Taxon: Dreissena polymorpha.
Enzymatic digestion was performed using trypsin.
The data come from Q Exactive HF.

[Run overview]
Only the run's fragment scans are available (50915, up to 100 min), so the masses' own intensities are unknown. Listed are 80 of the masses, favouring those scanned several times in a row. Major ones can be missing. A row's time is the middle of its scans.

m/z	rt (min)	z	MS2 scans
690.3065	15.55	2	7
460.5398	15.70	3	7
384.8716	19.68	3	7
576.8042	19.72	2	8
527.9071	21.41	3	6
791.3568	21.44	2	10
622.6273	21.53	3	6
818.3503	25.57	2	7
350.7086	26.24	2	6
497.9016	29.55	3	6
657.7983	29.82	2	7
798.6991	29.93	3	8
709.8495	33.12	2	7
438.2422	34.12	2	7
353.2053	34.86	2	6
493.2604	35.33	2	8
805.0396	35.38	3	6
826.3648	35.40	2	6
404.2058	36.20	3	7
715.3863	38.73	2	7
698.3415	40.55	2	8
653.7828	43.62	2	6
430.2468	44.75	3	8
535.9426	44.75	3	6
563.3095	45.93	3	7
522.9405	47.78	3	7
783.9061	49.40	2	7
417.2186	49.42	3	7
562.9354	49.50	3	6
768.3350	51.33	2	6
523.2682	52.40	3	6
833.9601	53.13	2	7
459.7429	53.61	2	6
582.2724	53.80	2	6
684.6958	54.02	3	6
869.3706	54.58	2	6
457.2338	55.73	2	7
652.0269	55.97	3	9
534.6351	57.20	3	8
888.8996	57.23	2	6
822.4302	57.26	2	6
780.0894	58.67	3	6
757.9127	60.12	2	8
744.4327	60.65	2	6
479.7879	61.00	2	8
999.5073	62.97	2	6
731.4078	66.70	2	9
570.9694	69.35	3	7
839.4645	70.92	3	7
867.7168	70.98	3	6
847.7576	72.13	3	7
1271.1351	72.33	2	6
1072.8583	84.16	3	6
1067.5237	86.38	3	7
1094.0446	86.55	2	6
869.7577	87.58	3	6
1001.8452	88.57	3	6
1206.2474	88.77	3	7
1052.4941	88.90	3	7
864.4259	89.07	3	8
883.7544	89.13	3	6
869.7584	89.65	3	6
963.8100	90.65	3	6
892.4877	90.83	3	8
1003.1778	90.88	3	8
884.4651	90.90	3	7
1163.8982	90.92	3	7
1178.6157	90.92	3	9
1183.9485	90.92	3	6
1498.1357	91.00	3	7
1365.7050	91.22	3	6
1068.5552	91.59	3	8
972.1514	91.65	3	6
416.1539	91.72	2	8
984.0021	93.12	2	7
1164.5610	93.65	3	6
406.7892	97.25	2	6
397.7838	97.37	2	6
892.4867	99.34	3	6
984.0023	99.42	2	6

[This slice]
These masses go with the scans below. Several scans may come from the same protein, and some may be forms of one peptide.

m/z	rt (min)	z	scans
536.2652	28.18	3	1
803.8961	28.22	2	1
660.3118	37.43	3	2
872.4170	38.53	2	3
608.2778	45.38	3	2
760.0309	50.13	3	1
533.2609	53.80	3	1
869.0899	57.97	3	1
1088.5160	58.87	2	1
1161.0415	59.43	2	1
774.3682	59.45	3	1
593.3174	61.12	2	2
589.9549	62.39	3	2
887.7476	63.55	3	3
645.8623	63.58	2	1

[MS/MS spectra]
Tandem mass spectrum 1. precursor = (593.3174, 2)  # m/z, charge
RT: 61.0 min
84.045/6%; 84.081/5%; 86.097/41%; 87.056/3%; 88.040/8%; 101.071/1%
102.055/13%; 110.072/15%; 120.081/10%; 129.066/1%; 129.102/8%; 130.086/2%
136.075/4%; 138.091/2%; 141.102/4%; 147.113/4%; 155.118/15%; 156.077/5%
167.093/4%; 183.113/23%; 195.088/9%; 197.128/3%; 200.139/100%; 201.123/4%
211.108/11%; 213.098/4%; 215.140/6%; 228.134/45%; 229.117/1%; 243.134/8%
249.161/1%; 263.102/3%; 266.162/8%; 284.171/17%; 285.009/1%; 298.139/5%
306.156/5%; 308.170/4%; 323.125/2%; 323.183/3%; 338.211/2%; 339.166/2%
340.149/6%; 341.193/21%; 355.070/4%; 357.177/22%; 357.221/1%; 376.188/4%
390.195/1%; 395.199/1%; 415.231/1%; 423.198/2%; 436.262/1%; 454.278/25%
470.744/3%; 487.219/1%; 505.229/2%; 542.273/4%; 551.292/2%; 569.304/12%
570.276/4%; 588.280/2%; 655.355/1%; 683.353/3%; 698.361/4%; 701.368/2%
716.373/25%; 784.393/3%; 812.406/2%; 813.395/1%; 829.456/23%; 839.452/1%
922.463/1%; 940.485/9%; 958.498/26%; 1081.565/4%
Proposed peptide: NLELFDIGHK, probability 0.99
From: Sushi, von Willebrand factor type A, EGF and pentraxin domain-containing protein 1 (DPMN_082738, A0A9D3Y9T2)
Peak annotations: {"E-H2O immonium": 84.045, "K-NH3 immonium": 84.081, "L/I immonium": 86.097, "a1": 87.056, "D immonium": 88.040, "E immonium": 102.055, "H immonium": 110.072, "F immonium": 120.081, "y1-H2O": 129.102, "y1-NH3": 130.086, "y1": 147.113, "internal GH-CO": 167.093, "internal GH": 195.088, "a2": 200.139, "internal DI-CO": 201.123, "b2-NH3": 211.108, "internal LE-CO": 215.140, "b2": 228.134, "internal DI": 229.117, "internal LE": 243.134, "internal FD": 263.102, "y2-H2O": 266.162, "y2": 284.171, "internal IGH": 308.170, "y3-H2O": 323.183, "b3-H2O": 339.166, "b3-NH3": 340.149, "y3": 341.193, "b3": 357.177, "internal LFD": 376.188, "y7(2+)": 415.231, "internal DIGH": 423.198, "y4": 454.278, "y8-H2O(2+)": 470.744, "internal ELFD": 505.229, "y5-H2O": 551.292, "y5": 569.304, "y6-H2O": 698.361, "y6": 716.373, "y7": 829.456, "y8-H2O": 940.485, "y8": 958.498}

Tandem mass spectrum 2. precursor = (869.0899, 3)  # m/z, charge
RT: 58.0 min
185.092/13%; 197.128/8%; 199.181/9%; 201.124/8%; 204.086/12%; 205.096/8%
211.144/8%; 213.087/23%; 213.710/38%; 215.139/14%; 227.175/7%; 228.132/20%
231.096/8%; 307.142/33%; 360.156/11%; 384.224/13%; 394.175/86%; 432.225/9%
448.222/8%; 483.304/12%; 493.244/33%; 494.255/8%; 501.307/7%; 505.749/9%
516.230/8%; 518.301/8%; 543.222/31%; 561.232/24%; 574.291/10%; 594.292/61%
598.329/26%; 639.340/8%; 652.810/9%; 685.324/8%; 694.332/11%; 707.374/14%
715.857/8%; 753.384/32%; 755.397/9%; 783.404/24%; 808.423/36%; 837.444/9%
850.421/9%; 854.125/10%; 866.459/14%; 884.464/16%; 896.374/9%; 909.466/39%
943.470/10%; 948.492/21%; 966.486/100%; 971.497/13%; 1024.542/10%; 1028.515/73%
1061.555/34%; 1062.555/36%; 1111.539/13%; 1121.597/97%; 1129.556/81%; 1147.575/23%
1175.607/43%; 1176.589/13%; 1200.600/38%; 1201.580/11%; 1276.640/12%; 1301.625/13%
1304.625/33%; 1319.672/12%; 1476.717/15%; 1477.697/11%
Proposed peptide: LNVRN[Deamidated]GQTSGFETAYGTTLTVSC[Carbamidomethyl]K, probability 0.98
From: Sushi, von Willebrand factor type A, EGF and pentraxin domain-containing protein 1 (DPMN_082738, A0A9D3Y9T2)
Peak annotations: {"internal TL-H2O": 197.128, "internal TV": 201.124, "internal GF": 205.096, "internal ET-H2O": 213.087, "internal TL": 215.139, "b2": 228.132, "internal ET": 231.096, "y2": 307.142, "y3": 394.175, "b4": 483.304, "y4": 493.244, "b10-H2O(2+)": 505.749, "y5": 594.292, "b5": 598.329, "b12(2+)": 652.810, "b13-H2O(2+)": 694.332, "y6": 707.374, "y13(2+)": 715.857, "b7": 783.404, "y7": 808.423, "b8-H2O": 866.459, "b8": 884.464, "y8": 909.466, "y9-H2O": 948.492, "y9": 966.486, "b9": 971.497, "b10": 1028.515, "y10-H2O": 1111.539, "y10": 1129.556, "y11": 1200.600, "y12": 1301.625, "b12": 1304.625, "b14": 1476.717}

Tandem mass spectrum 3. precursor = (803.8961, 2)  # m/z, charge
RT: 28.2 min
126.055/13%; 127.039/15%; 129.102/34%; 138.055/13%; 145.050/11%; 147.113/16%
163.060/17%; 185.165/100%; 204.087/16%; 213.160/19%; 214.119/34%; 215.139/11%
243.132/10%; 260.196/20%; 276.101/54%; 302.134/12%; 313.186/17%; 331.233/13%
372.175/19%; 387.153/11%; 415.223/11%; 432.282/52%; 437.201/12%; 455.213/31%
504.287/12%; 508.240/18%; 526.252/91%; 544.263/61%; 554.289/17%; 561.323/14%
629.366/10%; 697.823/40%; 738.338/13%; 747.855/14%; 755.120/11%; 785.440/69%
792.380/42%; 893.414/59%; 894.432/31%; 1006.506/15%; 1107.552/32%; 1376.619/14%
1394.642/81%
Proposed peptide: LVGDDTLTC[Carbamidomethyl]QSNRK, probability 0.99
From: Sushi, von Willebrand factor type A, EGF and pentraxin domain-containing protein 1 (DPMN_082738, A0A9D3Y9T2) (or a close relative)
Peak annotations: {"y1-H2O": 129.102, "y1": 147.113, "a2": 185.165, "b2": 213.160, "internal VGDD": 387.153, "y4": 504.287, "y9(2+)": 554.289, "y12(2+)": 697.823, "y13-H2O(2+)": 738.338, "y6": 792.380, "y7": 893.414, "y8": 1006.506, "y9": 1107.552, "y12-H2O": 1376.619, "y12": 1394.642}

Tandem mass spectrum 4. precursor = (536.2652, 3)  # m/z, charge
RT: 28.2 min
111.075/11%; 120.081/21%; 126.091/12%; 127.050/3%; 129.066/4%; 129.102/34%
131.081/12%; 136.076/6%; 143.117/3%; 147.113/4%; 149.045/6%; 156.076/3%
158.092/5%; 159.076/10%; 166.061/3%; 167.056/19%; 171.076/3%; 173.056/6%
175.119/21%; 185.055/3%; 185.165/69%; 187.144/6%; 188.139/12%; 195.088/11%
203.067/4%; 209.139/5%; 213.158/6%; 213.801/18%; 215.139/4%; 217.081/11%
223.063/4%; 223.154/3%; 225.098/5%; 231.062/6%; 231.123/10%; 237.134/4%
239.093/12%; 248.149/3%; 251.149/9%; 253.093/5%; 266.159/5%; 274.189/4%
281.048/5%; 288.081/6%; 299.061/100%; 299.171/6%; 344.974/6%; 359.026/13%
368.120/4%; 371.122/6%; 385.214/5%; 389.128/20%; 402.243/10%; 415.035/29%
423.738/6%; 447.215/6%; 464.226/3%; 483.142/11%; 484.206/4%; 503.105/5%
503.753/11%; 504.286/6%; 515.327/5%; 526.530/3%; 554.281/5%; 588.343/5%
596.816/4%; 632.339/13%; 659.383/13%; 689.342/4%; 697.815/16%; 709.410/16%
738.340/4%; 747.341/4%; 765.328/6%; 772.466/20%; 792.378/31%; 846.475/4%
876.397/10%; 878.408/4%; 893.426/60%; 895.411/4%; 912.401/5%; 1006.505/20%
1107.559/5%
The same neutral mass as scan 3, at another charge and at about the same time. The peaks in common include that scan's y1, y4, y6, y7, y8, y9, y9(2+) and y12(2+).
Proposed peptide: LVGDDTLTC[Carbamidomethyl]QSNRK, probability 0.99
From: Sushi, von Willebrand factor type A, EGF and pentraxin domain-containing protein 1 (DPMN_082738, A0A9D3Y9T2) (or a close relative)
Peak annotations: {"y1-H2O": 129.102, "y1": 147.113, "a2": 185.165, "b2": 213.158, "internal GDD": 288.081, "b4": 385.214, "internal GDDT": 389.128, "y7(2+)": 447.215, "y8(2+)": 503.753, "y4": 504.286, "y9(2+)": 554.281, "y5": 632.339, "y12(2+)": 697.815, "y13-H2O(2+)": 738.340, "y13(2+)": 747.341, "y6": 792.378, "y7-NH3": 876.397, "y7": 893.426, "y8": 1006.505, "y9": 1107.559}

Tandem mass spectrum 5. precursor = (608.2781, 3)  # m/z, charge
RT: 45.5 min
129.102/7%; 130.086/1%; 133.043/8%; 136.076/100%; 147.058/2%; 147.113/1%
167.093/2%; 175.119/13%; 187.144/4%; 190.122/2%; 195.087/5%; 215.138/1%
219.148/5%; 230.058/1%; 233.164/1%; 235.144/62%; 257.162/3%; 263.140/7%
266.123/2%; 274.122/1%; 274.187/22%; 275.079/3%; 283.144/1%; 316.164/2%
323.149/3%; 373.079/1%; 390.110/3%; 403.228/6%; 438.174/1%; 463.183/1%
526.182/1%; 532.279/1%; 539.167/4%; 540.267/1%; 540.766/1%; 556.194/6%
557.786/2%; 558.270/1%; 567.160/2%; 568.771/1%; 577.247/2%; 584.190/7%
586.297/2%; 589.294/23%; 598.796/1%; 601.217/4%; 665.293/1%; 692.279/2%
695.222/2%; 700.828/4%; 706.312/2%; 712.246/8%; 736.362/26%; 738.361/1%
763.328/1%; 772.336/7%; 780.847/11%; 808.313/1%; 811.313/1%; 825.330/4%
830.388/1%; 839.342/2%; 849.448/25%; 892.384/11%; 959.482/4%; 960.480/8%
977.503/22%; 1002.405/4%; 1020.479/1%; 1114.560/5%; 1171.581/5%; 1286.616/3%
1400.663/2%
Proposed peptide: YVC[Carbamidomethyl]NDGHQLFGEEVR, probability 0.99
From: Sushi, von Willebrand factor type A, EGF and pentraxin domain-containing protein 1 (DPMN_082738, A0A9D3Y9T2)
Peak annotations: {"C(cam) immonium": 133.043, "Y immonium": 136.076, "internal GH-CO": 167.093, "y1": 175.119, "internal GH": 195.087, "a2": 235.144, "y2-NH3": 257.162, "b2": 263.140, "internal HQ": 266.123, "y2": 274.187, "internal C[Carbamidomethyl]N": 275.079, "internal C[Carbamidomethyl]ND": 390.110, "y3": 403.228, "internal DGHQ": 438.174, "internal FGEE": 463.183, "y4": 532.279, "y9(2+)": 557.786, "y10(2+)": 586.297, "y5": 589.294, "y12(2+)": 700.828, "y6": 736.362, "y13-NH3(2+)": 772.336, "y13(2+)": 780.847, "y14(2+)": 830.388, "y7": 849.448, "y8-H2O": 959.482, "y8-NH3": 960.480, "y8": 977.503, "y9": 1114.560, "y10": 1171.581, "y11": 1286.616, "y12": 1400.663}

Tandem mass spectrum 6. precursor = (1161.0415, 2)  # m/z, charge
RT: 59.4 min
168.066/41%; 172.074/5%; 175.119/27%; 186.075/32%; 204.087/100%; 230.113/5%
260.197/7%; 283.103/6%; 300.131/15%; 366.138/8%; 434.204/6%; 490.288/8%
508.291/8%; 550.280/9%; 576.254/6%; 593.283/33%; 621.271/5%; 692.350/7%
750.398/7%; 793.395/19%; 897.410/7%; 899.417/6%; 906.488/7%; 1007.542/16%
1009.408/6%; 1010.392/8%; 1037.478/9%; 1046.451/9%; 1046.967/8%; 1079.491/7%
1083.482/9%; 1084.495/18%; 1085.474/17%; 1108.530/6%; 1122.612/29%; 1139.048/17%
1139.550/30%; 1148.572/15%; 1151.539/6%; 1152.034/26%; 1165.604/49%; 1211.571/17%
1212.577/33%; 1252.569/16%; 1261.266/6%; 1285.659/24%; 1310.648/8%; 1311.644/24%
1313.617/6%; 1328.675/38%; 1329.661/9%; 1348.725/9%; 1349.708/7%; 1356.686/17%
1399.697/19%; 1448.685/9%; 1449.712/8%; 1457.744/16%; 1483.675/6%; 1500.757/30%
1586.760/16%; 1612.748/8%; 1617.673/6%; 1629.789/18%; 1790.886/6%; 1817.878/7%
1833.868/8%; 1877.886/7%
Proposed peptide: NGQTSGFETAYGTTLTVSC[Carbamidomethyl]K[Carbamyl]R, probability 0.90
From: Sushi, von Willebrand factor type A, EGF and pentraxin domain-containing protein 1 (DPMN_082738, A0A9D3Y9T2)
Peak annotations: {"b2": 172.074, "y1": 175.119, "b3-NH3": 283.103, "b3": 300.131, "y4-NH3": 576.254, "y4": 593.283, "y5": 692.350, "y6": 793.395, "y7": 906.488, "y8": 1007.542, "y10-NH3": 1148.572, "p-H2O(2+)": 1152.034, "y10": 1165.604, "y11-H2O": 1310.648, "y11-NH3": 1311.644, "y11": 1328.675, "y12": 1399.697, "y13": 1500.757, "y14-NH3": 1612.748, "y14": 1629.789, "y16": 1833.868}

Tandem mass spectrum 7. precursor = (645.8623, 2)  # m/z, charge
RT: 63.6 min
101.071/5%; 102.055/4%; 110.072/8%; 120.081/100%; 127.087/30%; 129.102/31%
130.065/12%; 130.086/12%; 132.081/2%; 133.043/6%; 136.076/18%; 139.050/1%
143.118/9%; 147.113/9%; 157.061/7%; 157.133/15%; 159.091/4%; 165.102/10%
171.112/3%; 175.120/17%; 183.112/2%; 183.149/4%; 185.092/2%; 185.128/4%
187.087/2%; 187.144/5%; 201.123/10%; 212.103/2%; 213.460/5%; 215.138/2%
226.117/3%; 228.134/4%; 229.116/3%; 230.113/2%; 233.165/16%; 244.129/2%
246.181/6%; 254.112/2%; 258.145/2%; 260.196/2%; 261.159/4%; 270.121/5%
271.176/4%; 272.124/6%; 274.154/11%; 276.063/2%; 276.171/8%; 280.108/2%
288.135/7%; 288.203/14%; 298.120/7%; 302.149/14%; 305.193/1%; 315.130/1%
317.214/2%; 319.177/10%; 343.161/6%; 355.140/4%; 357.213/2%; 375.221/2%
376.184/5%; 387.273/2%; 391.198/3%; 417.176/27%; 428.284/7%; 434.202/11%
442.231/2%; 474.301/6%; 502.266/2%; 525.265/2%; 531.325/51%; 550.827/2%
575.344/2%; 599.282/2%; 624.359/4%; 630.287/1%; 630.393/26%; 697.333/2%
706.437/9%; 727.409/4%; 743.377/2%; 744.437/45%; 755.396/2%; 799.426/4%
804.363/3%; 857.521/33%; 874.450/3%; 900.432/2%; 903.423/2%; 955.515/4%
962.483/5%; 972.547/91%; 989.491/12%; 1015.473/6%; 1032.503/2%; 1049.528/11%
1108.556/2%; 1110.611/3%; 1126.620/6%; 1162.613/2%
Proposed peptide: FK[Carbamyl]DLNVGSVIR, probability 0.85; else [Carbamyl]-FKDLNVGSVIR, probability 0.05
Localization is not certain.
From: Sushi, von Willebrand factor type A, EGF and pentraxin domain-containing protein 1 (DPMN_082738, A0A9D3Y9T2)
Peak annotations under the best match: {"F immonium": 120.081, "y1": 175.120, "internal VGS-H2O": 226.117, "internal LN": 228.134, "internal VGS": 244.129, "y2-NH3": 271.176, "y2": 288.203, "b2-NH3": 302.149, "b2": 319.177, "internal DLN": 343.161, "internal GSVI": 357.213, "y3": 387.273, "b3-NH3": 417.176, "b3": 434.202, "internal DLNV": 442.231, "y4": 474.301, "b9(2+)": 502.266, "y5": 531.325, "y6": 630.393, "y7-NH3": 727.409, "b6-NH3": 743.377, "y7": 744.437, "y8": 857.521, "y9-NH3": 955.515, "y9": 972.547, "y10-NH3": 1126.620}

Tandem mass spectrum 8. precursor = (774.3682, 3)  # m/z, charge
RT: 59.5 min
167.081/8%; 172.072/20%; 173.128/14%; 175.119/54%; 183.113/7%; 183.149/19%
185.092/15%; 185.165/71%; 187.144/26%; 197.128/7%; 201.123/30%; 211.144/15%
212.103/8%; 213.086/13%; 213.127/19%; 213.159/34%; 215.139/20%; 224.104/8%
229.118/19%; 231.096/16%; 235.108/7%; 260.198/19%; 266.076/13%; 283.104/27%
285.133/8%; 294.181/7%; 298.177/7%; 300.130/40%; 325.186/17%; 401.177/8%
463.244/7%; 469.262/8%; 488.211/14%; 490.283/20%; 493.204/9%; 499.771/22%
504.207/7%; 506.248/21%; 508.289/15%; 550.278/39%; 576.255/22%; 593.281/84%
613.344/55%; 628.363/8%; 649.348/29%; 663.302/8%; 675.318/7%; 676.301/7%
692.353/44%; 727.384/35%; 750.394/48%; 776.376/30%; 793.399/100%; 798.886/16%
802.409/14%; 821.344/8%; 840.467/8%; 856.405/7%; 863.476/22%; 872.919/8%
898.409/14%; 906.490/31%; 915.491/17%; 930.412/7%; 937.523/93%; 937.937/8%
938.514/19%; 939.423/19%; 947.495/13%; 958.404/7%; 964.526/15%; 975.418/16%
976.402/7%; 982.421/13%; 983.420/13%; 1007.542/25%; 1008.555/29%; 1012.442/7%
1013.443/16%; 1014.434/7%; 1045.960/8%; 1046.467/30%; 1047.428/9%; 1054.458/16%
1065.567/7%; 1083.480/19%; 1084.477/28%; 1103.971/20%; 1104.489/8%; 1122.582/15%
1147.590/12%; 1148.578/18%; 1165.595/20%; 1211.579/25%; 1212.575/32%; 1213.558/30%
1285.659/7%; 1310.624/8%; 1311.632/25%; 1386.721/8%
The same neutral mass and time as scan 6, whose b2, b3, y4, y5, y6, y7, y8 and y10 recur. So this is probably the same peptide, though this scan can't settle it alone.
Proposed peptide: no reliable match

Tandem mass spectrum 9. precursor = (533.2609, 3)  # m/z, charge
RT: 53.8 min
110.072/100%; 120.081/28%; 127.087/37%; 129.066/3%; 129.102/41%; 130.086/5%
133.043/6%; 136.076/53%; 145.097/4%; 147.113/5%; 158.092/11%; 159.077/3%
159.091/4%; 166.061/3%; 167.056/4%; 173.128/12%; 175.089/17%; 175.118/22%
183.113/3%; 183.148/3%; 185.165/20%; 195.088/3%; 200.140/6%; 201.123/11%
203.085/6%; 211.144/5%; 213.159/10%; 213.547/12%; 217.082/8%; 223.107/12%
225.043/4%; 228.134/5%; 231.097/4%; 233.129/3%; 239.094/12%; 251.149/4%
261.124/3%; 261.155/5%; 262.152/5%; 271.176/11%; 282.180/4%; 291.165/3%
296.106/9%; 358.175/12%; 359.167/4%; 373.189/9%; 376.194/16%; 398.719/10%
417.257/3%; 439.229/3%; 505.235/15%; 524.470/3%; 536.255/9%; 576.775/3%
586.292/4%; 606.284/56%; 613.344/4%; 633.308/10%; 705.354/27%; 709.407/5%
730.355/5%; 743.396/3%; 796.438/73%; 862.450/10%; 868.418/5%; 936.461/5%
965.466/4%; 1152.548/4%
Proposed peptide: LVC[Carbamidomethyl]YPPYVTENSR, probability 0.99
From: Sushi, von Willebrand factor type A, EGF and pentraxin domain-containing protein 1 (DPMN_082738, A0A9D3Y9T2)
Peak annotations: {"C(cam) immonium": 133.043, "Y immonium": 136.076, "y1-NH3": 158.092, "y1": 175.118, "a2": 185.165, "b2": 213.159, "y2": 262.152, "internal YPP": 358.175, "y3-NH3": 359.167, "b3": 373.189, "y3": 376.194, "y4": 505.235, "b4": 536.255, "y5": 606.284, "b5": 633.308, "y6": 705.354, "b6": 730.355, "y7": 868.418, "y8": 965.466}

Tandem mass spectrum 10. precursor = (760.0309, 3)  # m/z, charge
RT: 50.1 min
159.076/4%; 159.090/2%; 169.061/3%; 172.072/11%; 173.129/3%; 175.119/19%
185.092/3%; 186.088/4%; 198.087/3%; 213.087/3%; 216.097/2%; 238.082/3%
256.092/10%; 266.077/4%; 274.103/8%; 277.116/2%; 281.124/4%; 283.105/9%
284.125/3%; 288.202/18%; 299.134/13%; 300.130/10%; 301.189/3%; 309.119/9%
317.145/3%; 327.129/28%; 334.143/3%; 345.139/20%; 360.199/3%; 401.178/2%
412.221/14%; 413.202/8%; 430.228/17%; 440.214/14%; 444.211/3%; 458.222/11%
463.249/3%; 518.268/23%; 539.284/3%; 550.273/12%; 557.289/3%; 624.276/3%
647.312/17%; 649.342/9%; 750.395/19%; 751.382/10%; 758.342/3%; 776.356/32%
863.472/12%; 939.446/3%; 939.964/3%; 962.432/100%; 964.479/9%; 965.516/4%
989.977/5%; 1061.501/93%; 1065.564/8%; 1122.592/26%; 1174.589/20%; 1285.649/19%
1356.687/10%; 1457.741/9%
Against scan 6, the neutral mass is about 43.00 Da lighter. The peaks in common include that scan's b2, b3 and y1. Moved by the same mass: scan 6's y4 to 550.273, y5 to 649.342, y6 to 750.395, y7 to 863.472, y10 to 1122.592.
Proposed peptide: NGQTSGFETAYGTTLTVSC[Carbamidomethyl]KR, probability 0.99
From: Sushi, von Willebrand factor type A, EGF and pentraxin domain-containing protein 1 (DPMN_082738, A0A9D3Y9T2)
Peak annotations: {"b2": 172.072, "y1": 175.119, "b3-NH3": 283.105, "internal QTS-H2O": 299.134, "b3": 300.130, "internal QTS": 317.145, "b4": 401.178, "y3": 463.249, "y4": 550.273, "y5": 649.342, "y6": 750.395, "y7": 863.472, "y17(2+)": 939.446, "y18(2+)": 989.977, "y9": 1065.564, "y10": 1122.592, "y11": 1285.649, "y12": 1356.687, "y13": 1457.741}
Looks chimeric with: EGSAIVWEEGTGQR [z=2] - b3 274.103, b4 345.139, y3 360.199, b5 458.222, y5 518.268, b6 557.289, y6 647.312, y7 776.356, y8 962.432, y9 1061.501, y10 1174.589

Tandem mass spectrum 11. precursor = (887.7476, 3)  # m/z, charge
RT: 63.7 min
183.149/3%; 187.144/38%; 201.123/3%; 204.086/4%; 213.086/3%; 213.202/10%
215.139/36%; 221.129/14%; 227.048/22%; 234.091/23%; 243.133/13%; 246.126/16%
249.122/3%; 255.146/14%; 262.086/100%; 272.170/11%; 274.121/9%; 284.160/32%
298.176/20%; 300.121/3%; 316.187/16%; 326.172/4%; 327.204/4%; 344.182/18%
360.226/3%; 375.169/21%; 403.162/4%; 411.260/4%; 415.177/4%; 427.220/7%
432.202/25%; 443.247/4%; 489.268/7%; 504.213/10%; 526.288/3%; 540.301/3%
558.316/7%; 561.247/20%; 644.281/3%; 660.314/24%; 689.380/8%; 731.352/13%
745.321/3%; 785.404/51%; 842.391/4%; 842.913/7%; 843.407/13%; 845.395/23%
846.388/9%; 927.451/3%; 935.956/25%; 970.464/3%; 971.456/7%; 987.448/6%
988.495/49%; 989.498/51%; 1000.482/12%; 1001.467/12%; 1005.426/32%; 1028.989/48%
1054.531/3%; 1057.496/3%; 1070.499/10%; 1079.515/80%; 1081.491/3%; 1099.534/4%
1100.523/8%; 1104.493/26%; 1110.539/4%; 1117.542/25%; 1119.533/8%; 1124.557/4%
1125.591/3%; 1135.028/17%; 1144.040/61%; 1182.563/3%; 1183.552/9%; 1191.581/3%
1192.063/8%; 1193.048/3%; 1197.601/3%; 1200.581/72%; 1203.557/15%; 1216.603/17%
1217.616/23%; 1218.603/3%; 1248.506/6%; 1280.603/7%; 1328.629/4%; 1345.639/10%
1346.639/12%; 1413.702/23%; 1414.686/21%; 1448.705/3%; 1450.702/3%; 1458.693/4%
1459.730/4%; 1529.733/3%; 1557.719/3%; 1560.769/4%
Proposed peptide: TC[Carbamidomethyl]LETGEWDRPIVVC[Carbamidomethyl]NAVEC[Carbamidomethyl]PR, probability 0.99
From: Sushi, von Willebrand factor type A, EGF and pentraxin domain-containing protein 1 (DPMN_082738, A0A9D3Y9T2)
Peak annotations: {"internal LE-CO": 215.139, "a2": 234.091, "internal LE": 243.133, "internal C[Carbamidomethyl]L-CO": 246.126, "y2-NH3": 255.146, "b2": 262.086, "y2": 272.170, "internal C[Carbamidomethyl]L": 274.121, "internal LET-H2O": 326.172, "internal LET": 344.182, "b3": 375.169, "internal C[Carbamidomethyl]LE": 403.162, "y3-NH3": 415.177, "y3": 432.202, "b4": 504.213, "y4": 561.247, "b6-H2O": 644.281, "y5": 660.314, "y6": 731.352, "y13(2+)": 785.404, "y14(2+)": 842.913, "y14(2+) M+1": 843.407, "y7": 845.395, "y15-NH3(2+)": 927.451, "y15(2+)": 935.956, "y16(2+)": 1000.482, "b17(2+)": 1001.467, "y8": 1005.426, "y17(2+)": 1028.989, "y18-H2O(2+)": 1070.499, "y18(2+)": 1079.515, "y9": 1104.493, "y19-H2O(2+)": 1135.028, "y19(2+)": 1144.040, "y20-H2O(2+)": 1191.581, "y20-NH3(2+)": 1192.063, "y20(2+)": 1200.581, "y10": 1203.557, "y21(2+)": 1280.603, "y12": 1413.702, "a13": 1529.733, "b13": 1557.719}

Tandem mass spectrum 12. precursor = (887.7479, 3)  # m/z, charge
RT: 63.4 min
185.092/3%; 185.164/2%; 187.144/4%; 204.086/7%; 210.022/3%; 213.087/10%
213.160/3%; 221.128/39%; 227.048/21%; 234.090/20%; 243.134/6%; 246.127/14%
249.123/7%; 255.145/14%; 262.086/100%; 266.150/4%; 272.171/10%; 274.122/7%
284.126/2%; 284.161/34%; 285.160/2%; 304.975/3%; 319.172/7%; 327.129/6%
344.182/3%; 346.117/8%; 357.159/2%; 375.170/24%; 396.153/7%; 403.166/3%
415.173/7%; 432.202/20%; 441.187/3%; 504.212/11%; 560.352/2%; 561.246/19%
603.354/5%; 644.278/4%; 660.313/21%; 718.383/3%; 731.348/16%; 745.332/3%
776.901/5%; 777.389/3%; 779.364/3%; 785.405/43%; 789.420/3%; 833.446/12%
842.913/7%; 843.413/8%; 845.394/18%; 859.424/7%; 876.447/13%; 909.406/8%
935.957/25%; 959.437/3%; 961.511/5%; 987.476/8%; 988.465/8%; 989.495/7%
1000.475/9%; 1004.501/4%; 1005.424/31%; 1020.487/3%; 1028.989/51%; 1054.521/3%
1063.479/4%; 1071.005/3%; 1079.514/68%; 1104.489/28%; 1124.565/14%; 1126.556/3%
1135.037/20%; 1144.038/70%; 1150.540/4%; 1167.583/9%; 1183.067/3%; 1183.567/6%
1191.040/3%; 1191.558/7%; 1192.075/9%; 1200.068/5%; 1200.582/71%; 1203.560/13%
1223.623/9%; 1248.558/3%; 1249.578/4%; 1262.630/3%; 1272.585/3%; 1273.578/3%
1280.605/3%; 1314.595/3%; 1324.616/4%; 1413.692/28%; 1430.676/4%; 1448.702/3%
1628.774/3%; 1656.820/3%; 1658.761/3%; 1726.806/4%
The same precursor as scan 11 and at about the same time. The peaks in common include scan 11's y14(2+), y15(2+), y16(2+), y17(2+), y18(2+), y19(2+), y20(2+) and y21(2+).
Proposed peptide: TC[Carbamidomethyl]LETGEWDRPIVVC[Carbamidomethyl]NAVEC[Carbamidomethyl]PR, probability 0.99
From: Sushi, von Willebrand factor type A, EGF and pentraxin domain-containing protein 1 (DPMN_082738, A0A9D3Y9T2)
Peak annotations: {"internal IV-CO": 185.164, "internal IV": 213.160, "a2": 234.090, "internal LE": 243.134, "internal C[Carbamidomethyl]L-CO": 246.127, "y2-NH3": 255.145, "b2": 262.086, "y2": 272.171, "internal C[Carbamidomethyl]L": 274.122, "internal LET": 344.182, "internal C[Carbamidomethyl]NA": 346.117, "b3-H2O": 357.159, "b3": 375.170, "internal C[Carbamidomethyl]LE": 403.166, "y3-NH3": 415.173, "y3": 432.202, "b4": 504.212, "y4": 561.246, "b6-H2O": 644.278, "y5": 660.313, "y6": 731.348, "b13(2+)": 779.364, "y13(2+)": 785.405, "y14(2+)": 842.913, "y14(2+) M+1": 843.413, "y7": 845.394, "y15(2+)": 935.957, "y16(2+)": 1000.475, "y8": 1005.424, "y17-NH3(2+)": 1020.487, "y17(2+)": 1028.989, "y18-NH3(2+)": 1071.005, "y18(2+)": 1079.514, "y9": 1104.489, "y19-H2O(2+)": 1135.037, "y19(2+)": 1144.038, "y20-H2O(2+)": 1191.558, "y20-NH3(2+)": 1192.075, "y20(2+)": 1200.582, "y10": 1203.560, "y21(2+)": 1280.605, "y12": 1413.692, "b14": 1656.820}

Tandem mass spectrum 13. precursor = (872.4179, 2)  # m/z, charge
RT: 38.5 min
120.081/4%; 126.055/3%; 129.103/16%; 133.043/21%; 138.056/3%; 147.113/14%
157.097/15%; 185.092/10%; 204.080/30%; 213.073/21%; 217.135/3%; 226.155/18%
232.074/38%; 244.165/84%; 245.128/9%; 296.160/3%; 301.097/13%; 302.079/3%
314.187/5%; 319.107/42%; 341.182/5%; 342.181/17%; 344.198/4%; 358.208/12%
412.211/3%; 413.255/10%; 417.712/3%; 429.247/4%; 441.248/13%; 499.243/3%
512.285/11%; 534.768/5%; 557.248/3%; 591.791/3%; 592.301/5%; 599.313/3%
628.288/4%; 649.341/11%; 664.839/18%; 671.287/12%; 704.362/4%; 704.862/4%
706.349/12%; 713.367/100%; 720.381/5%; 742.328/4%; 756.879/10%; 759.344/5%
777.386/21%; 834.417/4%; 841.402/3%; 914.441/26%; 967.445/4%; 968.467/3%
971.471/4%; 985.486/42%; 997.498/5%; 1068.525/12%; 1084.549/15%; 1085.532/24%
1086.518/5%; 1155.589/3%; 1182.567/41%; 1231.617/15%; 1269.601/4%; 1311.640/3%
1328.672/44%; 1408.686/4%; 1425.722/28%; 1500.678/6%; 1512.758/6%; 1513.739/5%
Proposed peptide: C[Carbamidomethyl]ASPPFVAHANYANPK, probability 0.99
From: Sushi, von Willebrand factor type A, EGF and pentraxin domain-containing protein 1 (DPMN_082738, A0A9D3Y9T2)
Peak annotations: {"F immonium": 120.081, "y1-H2O": 129.103, "a1": 133.043, "y1": 147.113, "internal SP-CO": 157.097, "internal SP": 185.092, "a2": 204.080, "internal PF-CO": 217.135, "y2-H2O": 226.155, "b2": 232.074, "y2": 244.165, "internal PF": 245.128, "b3-H2O": 301.097, "b3": 319.107, "y3-NH3": 341.182, "internal PPF": 342.181, "internal PFV": 344.198, "y3": 358.208, "y4": 429.247, "internal PPFV": 441.248, "internal PPFVA": 512.285, "y5": 592.301, "internal PPFVAH": 649.341, "y12(2+)": 664.839, "y6": 706.349, "y13(2+)": 713.367, "b14-NH3(2+)": 742.328, "y14(2+)": 756.879, "b7": 759.344, "y7": 777.386, "y8": 914.441, "b9": 967.445, "y9-NH3": 968.467, "y9": 985.486, "y10": 1084.549, "y11": 1231.617, "y12-NH3": 1311.640, "y12": 1328.672, "y13-NH3": 1408.686, "y13": 1425.722, "b14": 1500.678, "y14": 1512.758}

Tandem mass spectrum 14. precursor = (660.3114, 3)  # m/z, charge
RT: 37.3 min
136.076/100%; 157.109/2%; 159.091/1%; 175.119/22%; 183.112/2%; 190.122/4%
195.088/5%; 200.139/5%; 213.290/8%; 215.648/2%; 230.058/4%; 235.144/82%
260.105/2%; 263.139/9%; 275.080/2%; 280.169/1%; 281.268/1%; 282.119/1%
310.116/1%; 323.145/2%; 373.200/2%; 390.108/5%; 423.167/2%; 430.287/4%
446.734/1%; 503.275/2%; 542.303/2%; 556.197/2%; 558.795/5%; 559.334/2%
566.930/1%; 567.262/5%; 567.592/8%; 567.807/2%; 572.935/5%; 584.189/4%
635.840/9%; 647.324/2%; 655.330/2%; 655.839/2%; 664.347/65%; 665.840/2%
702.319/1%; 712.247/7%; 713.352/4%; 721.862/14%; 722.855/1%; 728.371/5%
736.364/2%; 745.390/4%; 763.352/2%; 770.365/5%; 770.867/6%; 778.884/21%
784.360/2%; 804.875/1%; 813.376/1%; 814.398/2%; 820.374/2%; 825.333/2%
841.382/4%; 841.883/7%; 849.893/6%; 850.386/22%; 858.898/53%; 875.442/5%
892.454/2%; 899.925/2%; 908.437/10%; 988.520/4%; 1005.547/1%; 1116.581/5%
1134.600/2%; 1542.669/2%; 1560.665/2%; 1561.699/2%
Relative to scan 5, this peptide measures about 156.10 Da heavier. Shared peaks include that scan's b2 and y1. Shifted by that mass: that scan's y2 to 430.287 (y3 here), y3 to 559.334 (y4 here), y5 to 745.390 (y6 here), y6 to 892.454 (y7 here), y7 to 1005.547 (y8 here).
Proposed peptide: YVC[Carbamidomethyl]NDGHQLFGEEVRR, probability 0.99
From: Sushi, von Willebrand factor type A, EGF and pentraxin domain-containing protein 1 (DPMN_082738, A0A9D3Y9T2)
Peak annotations: {"Y immonium": 136.076, "y1-H2O": 157.109, "y1": 175.119, "internal GH": 195.088, "y3(2+)": 215.648, "a2": 235.144, "internal VC[Carbamidomethyl]": 260.105, "b2": 263.139, "internal C[Carbamidomethyl]N": 275.080, "y4(2+)": 280.169, "internal DGH": 310.116, "internal GHQ": 323.145, "y6(2+)": 373.200, "internal C[Carbamidomethyl]ND": 390.108, "b3": 423.167, "y3": 430.287, "y7(2+)": 446.734, "y8(2+)": 503.275, "y4-NH3": 542.303, "y9-NH3(2+)": 558.795, "y4": 559.334, "y14(3+)": 572.935, "y10(2+)": 635.840, "y11-NH3(2+)": 655.839, "y11(2+)": 664.347, "y12-NH3(2+)": 713.352, "y12(2+)": 721.862, "y6-NH3": 728.371, "y6": 745.390, "y13-NH3(2+)": 770.365, "y13-NH3(2+) M+1": 770.867, "y13(2+)": 778.884, "y14-H2O(2+)": 849.893, "y14-NH3(2+)": 850.386, "y14(2+)": 858.898, "y7-NH3": 875.442, "y7": 892.454, "y15-NH3(2+)": 899.925, "y15(2+)": 908.437, "y8-NH3": 988.520, "y8": 1005.547, "y9-NH3": 1116.581}

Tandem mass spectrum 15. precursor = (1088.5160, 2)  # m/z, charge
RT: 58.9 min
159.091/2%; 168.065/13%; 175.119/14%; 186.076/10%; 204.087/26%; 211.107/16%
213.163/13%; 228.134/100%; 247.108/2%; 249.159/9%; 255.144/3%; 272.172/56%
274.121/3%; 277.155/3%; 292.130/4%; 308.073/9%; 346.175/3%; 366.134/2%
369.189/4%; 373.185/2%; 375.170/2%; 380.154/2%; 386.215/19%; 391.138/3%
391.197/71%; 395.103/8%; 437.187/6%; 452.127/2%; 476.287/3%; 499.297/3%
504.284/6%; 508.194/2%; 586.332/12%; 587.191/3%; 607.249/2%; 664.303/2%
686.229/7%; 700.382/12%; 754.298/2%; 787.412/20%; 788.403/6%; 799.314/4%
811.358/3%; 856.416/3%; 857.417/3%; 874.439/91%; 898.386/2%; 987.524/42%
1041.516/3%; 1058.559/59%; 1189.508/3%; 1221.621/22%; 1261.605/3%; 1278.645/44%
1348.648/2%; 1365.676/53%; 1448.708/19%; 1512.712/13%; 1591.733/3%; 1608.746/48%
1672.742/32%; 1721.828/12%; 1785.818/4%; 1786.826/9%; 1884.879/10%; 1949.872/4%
Proposed peptide: VQYIC[Carbamidomethyl]M[Oxidation]SGYAISSNSLNPR, probability 0.99
From: Sushi, von Willebrand factor type A, EGF and pentraxin domain-containing protein 1 (DPMN_082738, A0A9D3Y9T2)
Peak annotations: {"y1": 175.119, "b2-NH3": 211.107, "b2": 228.134, "internal YI-CO": 249.159, "y2-NH3": 255.144, "y2": 272.172, "internal IC[Carbamidomethyl]": 274.121, "internal YI": 277.155, "internal QY": 292.130, "internal C[Carbamidomethyl]M[Oxidation]": 308.073, "y3-NH3": 369.189, "b3-H2O": 373.185, "y3": 386.215, "b3": 391.197, "internal C[Carbamidomethyl]M[Oxidation]S": 395.103, "internal YIC[Carbamidomethyl]": 437.187, "internal C[Carbamidomethyl]M[Oxidation]SG": 452.127, "a4": 476.287, "y4": 499.297, "b4": 504.284, "y5": 586.332, "y6": 700.382, "y7": 787.412, "y8-NH3": 857.417, "y8": 874.439, "b7": 898.386, "y9": 987.524, "y10": 1058.559, "b10": 1189.508, "y11": 1221.621, "y12-NH3": 1261.605, "y12": 1278.645, "y13-NH3": 1348.648, "y13": 1365.676, "y14-CH4SO": 1448.708, "y14": 1512.712, "y15-CH4SO": 1608.746, "y15": 1672.742, "y16-CH4SO": 1721.828, "y16": 1785.818}

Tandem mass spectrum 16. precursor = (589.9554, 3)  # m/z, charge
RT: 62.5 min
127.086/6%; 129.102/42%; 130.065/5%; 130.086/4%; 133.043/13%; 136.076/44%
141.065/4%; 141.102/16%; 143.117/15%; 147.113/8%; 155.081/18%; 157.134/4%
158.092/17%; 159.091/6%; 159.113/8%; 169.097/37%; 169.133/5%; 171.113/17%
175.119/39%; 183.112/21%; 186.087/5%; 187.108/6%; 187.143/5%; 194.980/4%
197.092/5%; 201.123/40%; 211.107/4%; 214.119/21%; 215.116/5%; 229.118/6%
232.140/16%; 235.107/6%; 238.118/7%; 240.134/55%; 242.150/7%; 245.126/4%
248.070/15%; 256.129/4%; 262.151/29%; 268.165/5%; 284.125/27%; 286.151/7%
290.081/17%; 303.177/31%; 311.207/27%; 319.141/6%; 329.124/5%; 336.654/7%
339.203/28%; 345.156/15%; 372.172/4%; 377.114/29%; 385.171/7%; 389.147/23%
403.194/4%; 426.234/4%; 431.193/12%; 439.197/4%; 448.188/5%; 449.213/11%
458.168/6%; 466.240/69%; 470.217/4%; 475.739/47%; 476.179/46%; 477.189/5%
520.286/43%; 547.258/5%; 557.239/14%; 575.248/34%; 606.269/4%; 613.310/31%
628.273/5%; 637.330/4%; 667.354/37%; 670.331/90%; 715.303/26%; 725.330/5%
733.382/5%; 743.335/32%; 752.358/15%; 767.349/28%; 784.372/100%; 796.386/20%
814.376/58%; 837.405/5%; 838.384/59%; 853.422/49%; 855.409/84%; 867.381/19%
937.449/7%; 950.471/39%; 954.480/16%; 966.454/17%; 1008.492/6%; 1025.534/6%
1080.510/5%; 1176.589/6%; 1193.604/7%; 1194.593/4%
Proposed peptide: VSC[Carbamidomethyl]EVPAAVANGFYAGR, probability 0.99
From: Sushi, von Willebrand factor type A, EGF and pentraxin domain-containing protein 1 (DPMN_082738, A0A9D3Y9T2)
Peak annotations: {"C(cam) immonium": 133.043, "Y immonium": 136.076, "internal AV-CO": 143.117, "y1-NH3": 158.092, "a2": 159.113, "b2-H2O": 169.097, "internal AV": 171.113, "y1": 175.119, "internal AN": 186.087, "b2": 187.108, "internal EV-CO": 201.123, "internal EV-H2O": 211.107, "y2-NH3": 215.116, "internal EV": 229.118, "y2": 232.140, "internal YA": 235.107, "internal PAA": 240.134, "internal AAV": 242.150, "internal SC[Carbamidomethyl]": 248.070, "internal VPA": 268.165, "y3-NH3": 286.151, "internal C[Carbamidomethyl]E": 290.081, "y3": 303.177, "a3": 319.141, "b3-H2O": 329.124, "internal VPAA": 339.203, "internal SC[Carbamidomethyl]E": 377.114, "internal C[Carbamidomethyl]EV": 389.147, "internal GFYA": 439.197, "a4": 448.188, "y4-NH3": 449.213, "b4-H2O": 458.168, "y4": 466.240, "b4": 476.179, "a5": 547.258, "b5-H2O": 557.239, "b5": 575.248, "y5": 613.310, "y6": 670.331, "b7-H2O": 725.330, "b7": 743.335, "y7-NH3": 767.349, "y7": 784.372, "b8": 814.376, "y8-NH3": 838.384, "y8": 855.409, "y9-NH3": 937.449, "y9": 954.480, "y10-NH3": 1008.492, "b11-H2O": 1080.510, "y12-NH3": 1176.589, "y12": 1193.604}

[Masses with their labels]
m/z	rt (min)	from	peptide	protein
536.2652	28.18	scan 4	LVGDDTLTC[Carbamidomethyl]QSNRK	Sushi, von Willebrand factor type A, EGF and pentraxin domain-containing protein 1 (A0A9D3Y9T2) (or a close relative)
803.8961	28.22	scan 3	LVGDDTLTC[Carbamidomethyl]QSNRK	Sushi, von Willebrand factor type A, EGF and pentraxin domain-containing protein 1 (A0A9D3Y9T2) (or a close relative)
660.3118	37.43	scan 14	YVC[Carbamidomethyl]NDGHQLFGEEVRR	Sushi, von Willebrand factor type A, EGF and pentraxin domain-containing protein 1 (A0A9D3Y9T2)
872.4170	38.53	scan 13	C[Carbamidomethyl]ASPPFVAHANYANPK	Sushi, von Willebrand factor type A, EGF and pentraxin domain-containing protein 1 (A0A9D3Y9T2)
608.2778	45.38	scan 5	YVC[Carbamidomethyl]NDGHQLFGEEVR	Sushi, von Willebrand factor type A, EGF and pentraxin domain-containing protein 1 (A0A9D3Y9T2)
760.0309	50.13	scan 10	NGQTSGFETAYGTTLTVSC[Carbamidomethyl]KR	Sushi, von Willebrand factor type A, EGF and pentraxin domain-containing protein 1 (A0A9D3Y9T2)
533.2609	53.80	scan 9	LVC[Carbamidomethyl]YPPYVTENSR	Sushi, von Willebrand factor type A, EGF and pentraxin domain-containing protein 1 (A0A9D3Y9T2)
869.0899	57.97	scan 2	LNVRN[Deamidated]GQTSGFETAYGTTLTVSC[Carbamidomethyl]K	Sushi, von Willebrand factor type A, EGF and pentraxin domain-containing protein 1 (A0A9D3Y9T2)
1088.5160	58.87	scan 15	VQYIC[Carbamidomethyl]M[Oxidation]SGYAISSNSLNPR	Sushi, von Willebrand factor type A, EGF and pentraxin domain-containing protein 1 (A0A9D3Y9T2)
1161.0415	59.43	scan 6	NGQTSGFETAYGTTLTVSC[Carbamidomethyl]K[Carbamyl]R	Sushi, von Willebrand factor type A, EGF and pentraxin domain-containing protein 1 (A0A9D3Y9T2)
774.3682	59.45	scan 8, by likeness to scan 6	NGQTSGFETAYGTTLTVSC[Carbamidomethyl]K[Carbamyl]R	Sushi, von Willebrand factor type A, EGF and pentraxin domain-containing protein 1 (A0A9D3Y9T2)
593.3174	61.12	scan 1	NLELFDIGHK	Sushi, von Willebrand factor type A, EGF and pentraxin domain-containing protein 1 (A0A9D3Y9T2)
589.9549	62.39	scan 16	VSC[Carbamidomethyl]EVPAAVANGFYAGR	Sushi, von Willebrand factor type A, EGF and pentraxin domain-containing protein 1 (A0A9D3Y9T2)
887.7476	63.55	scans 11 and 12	TC[Carbamidomethyl]LETGEWDRPIVVC[Carbamidomethyl]NAVEC[Carbamidomethyl]PR	Sushi, von Willebrand factor type A, EGF and pentraxin domain-containing protein 1 (A0A9D3Y9T2)
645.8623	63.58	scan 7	FK[Carbamyl]DLNVGSVIR (site uncertain)	Sushi, von Willebrand factor type A, EGF and pentraxin domain-containing protein 1 (A0A9D3Y9T2)

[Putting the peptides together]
- Scans 1, 2, 3, 4, 5, 6, 7, 9, 10, 11, 12, 13, 14, 15 and 16: 12 peptides of Sushi, von Willebrand factor type A, EGF and pentraxin domain-containing protein 1 (DPMN_082738, A0A9D3Y9T2). These scans cover residues 2020-2036, 2054-2067, 2080-2124, 2219-2245, 2363-2409 and 2552-2564 of its 3661 residues. 1 of the peptides could also come from a close relative.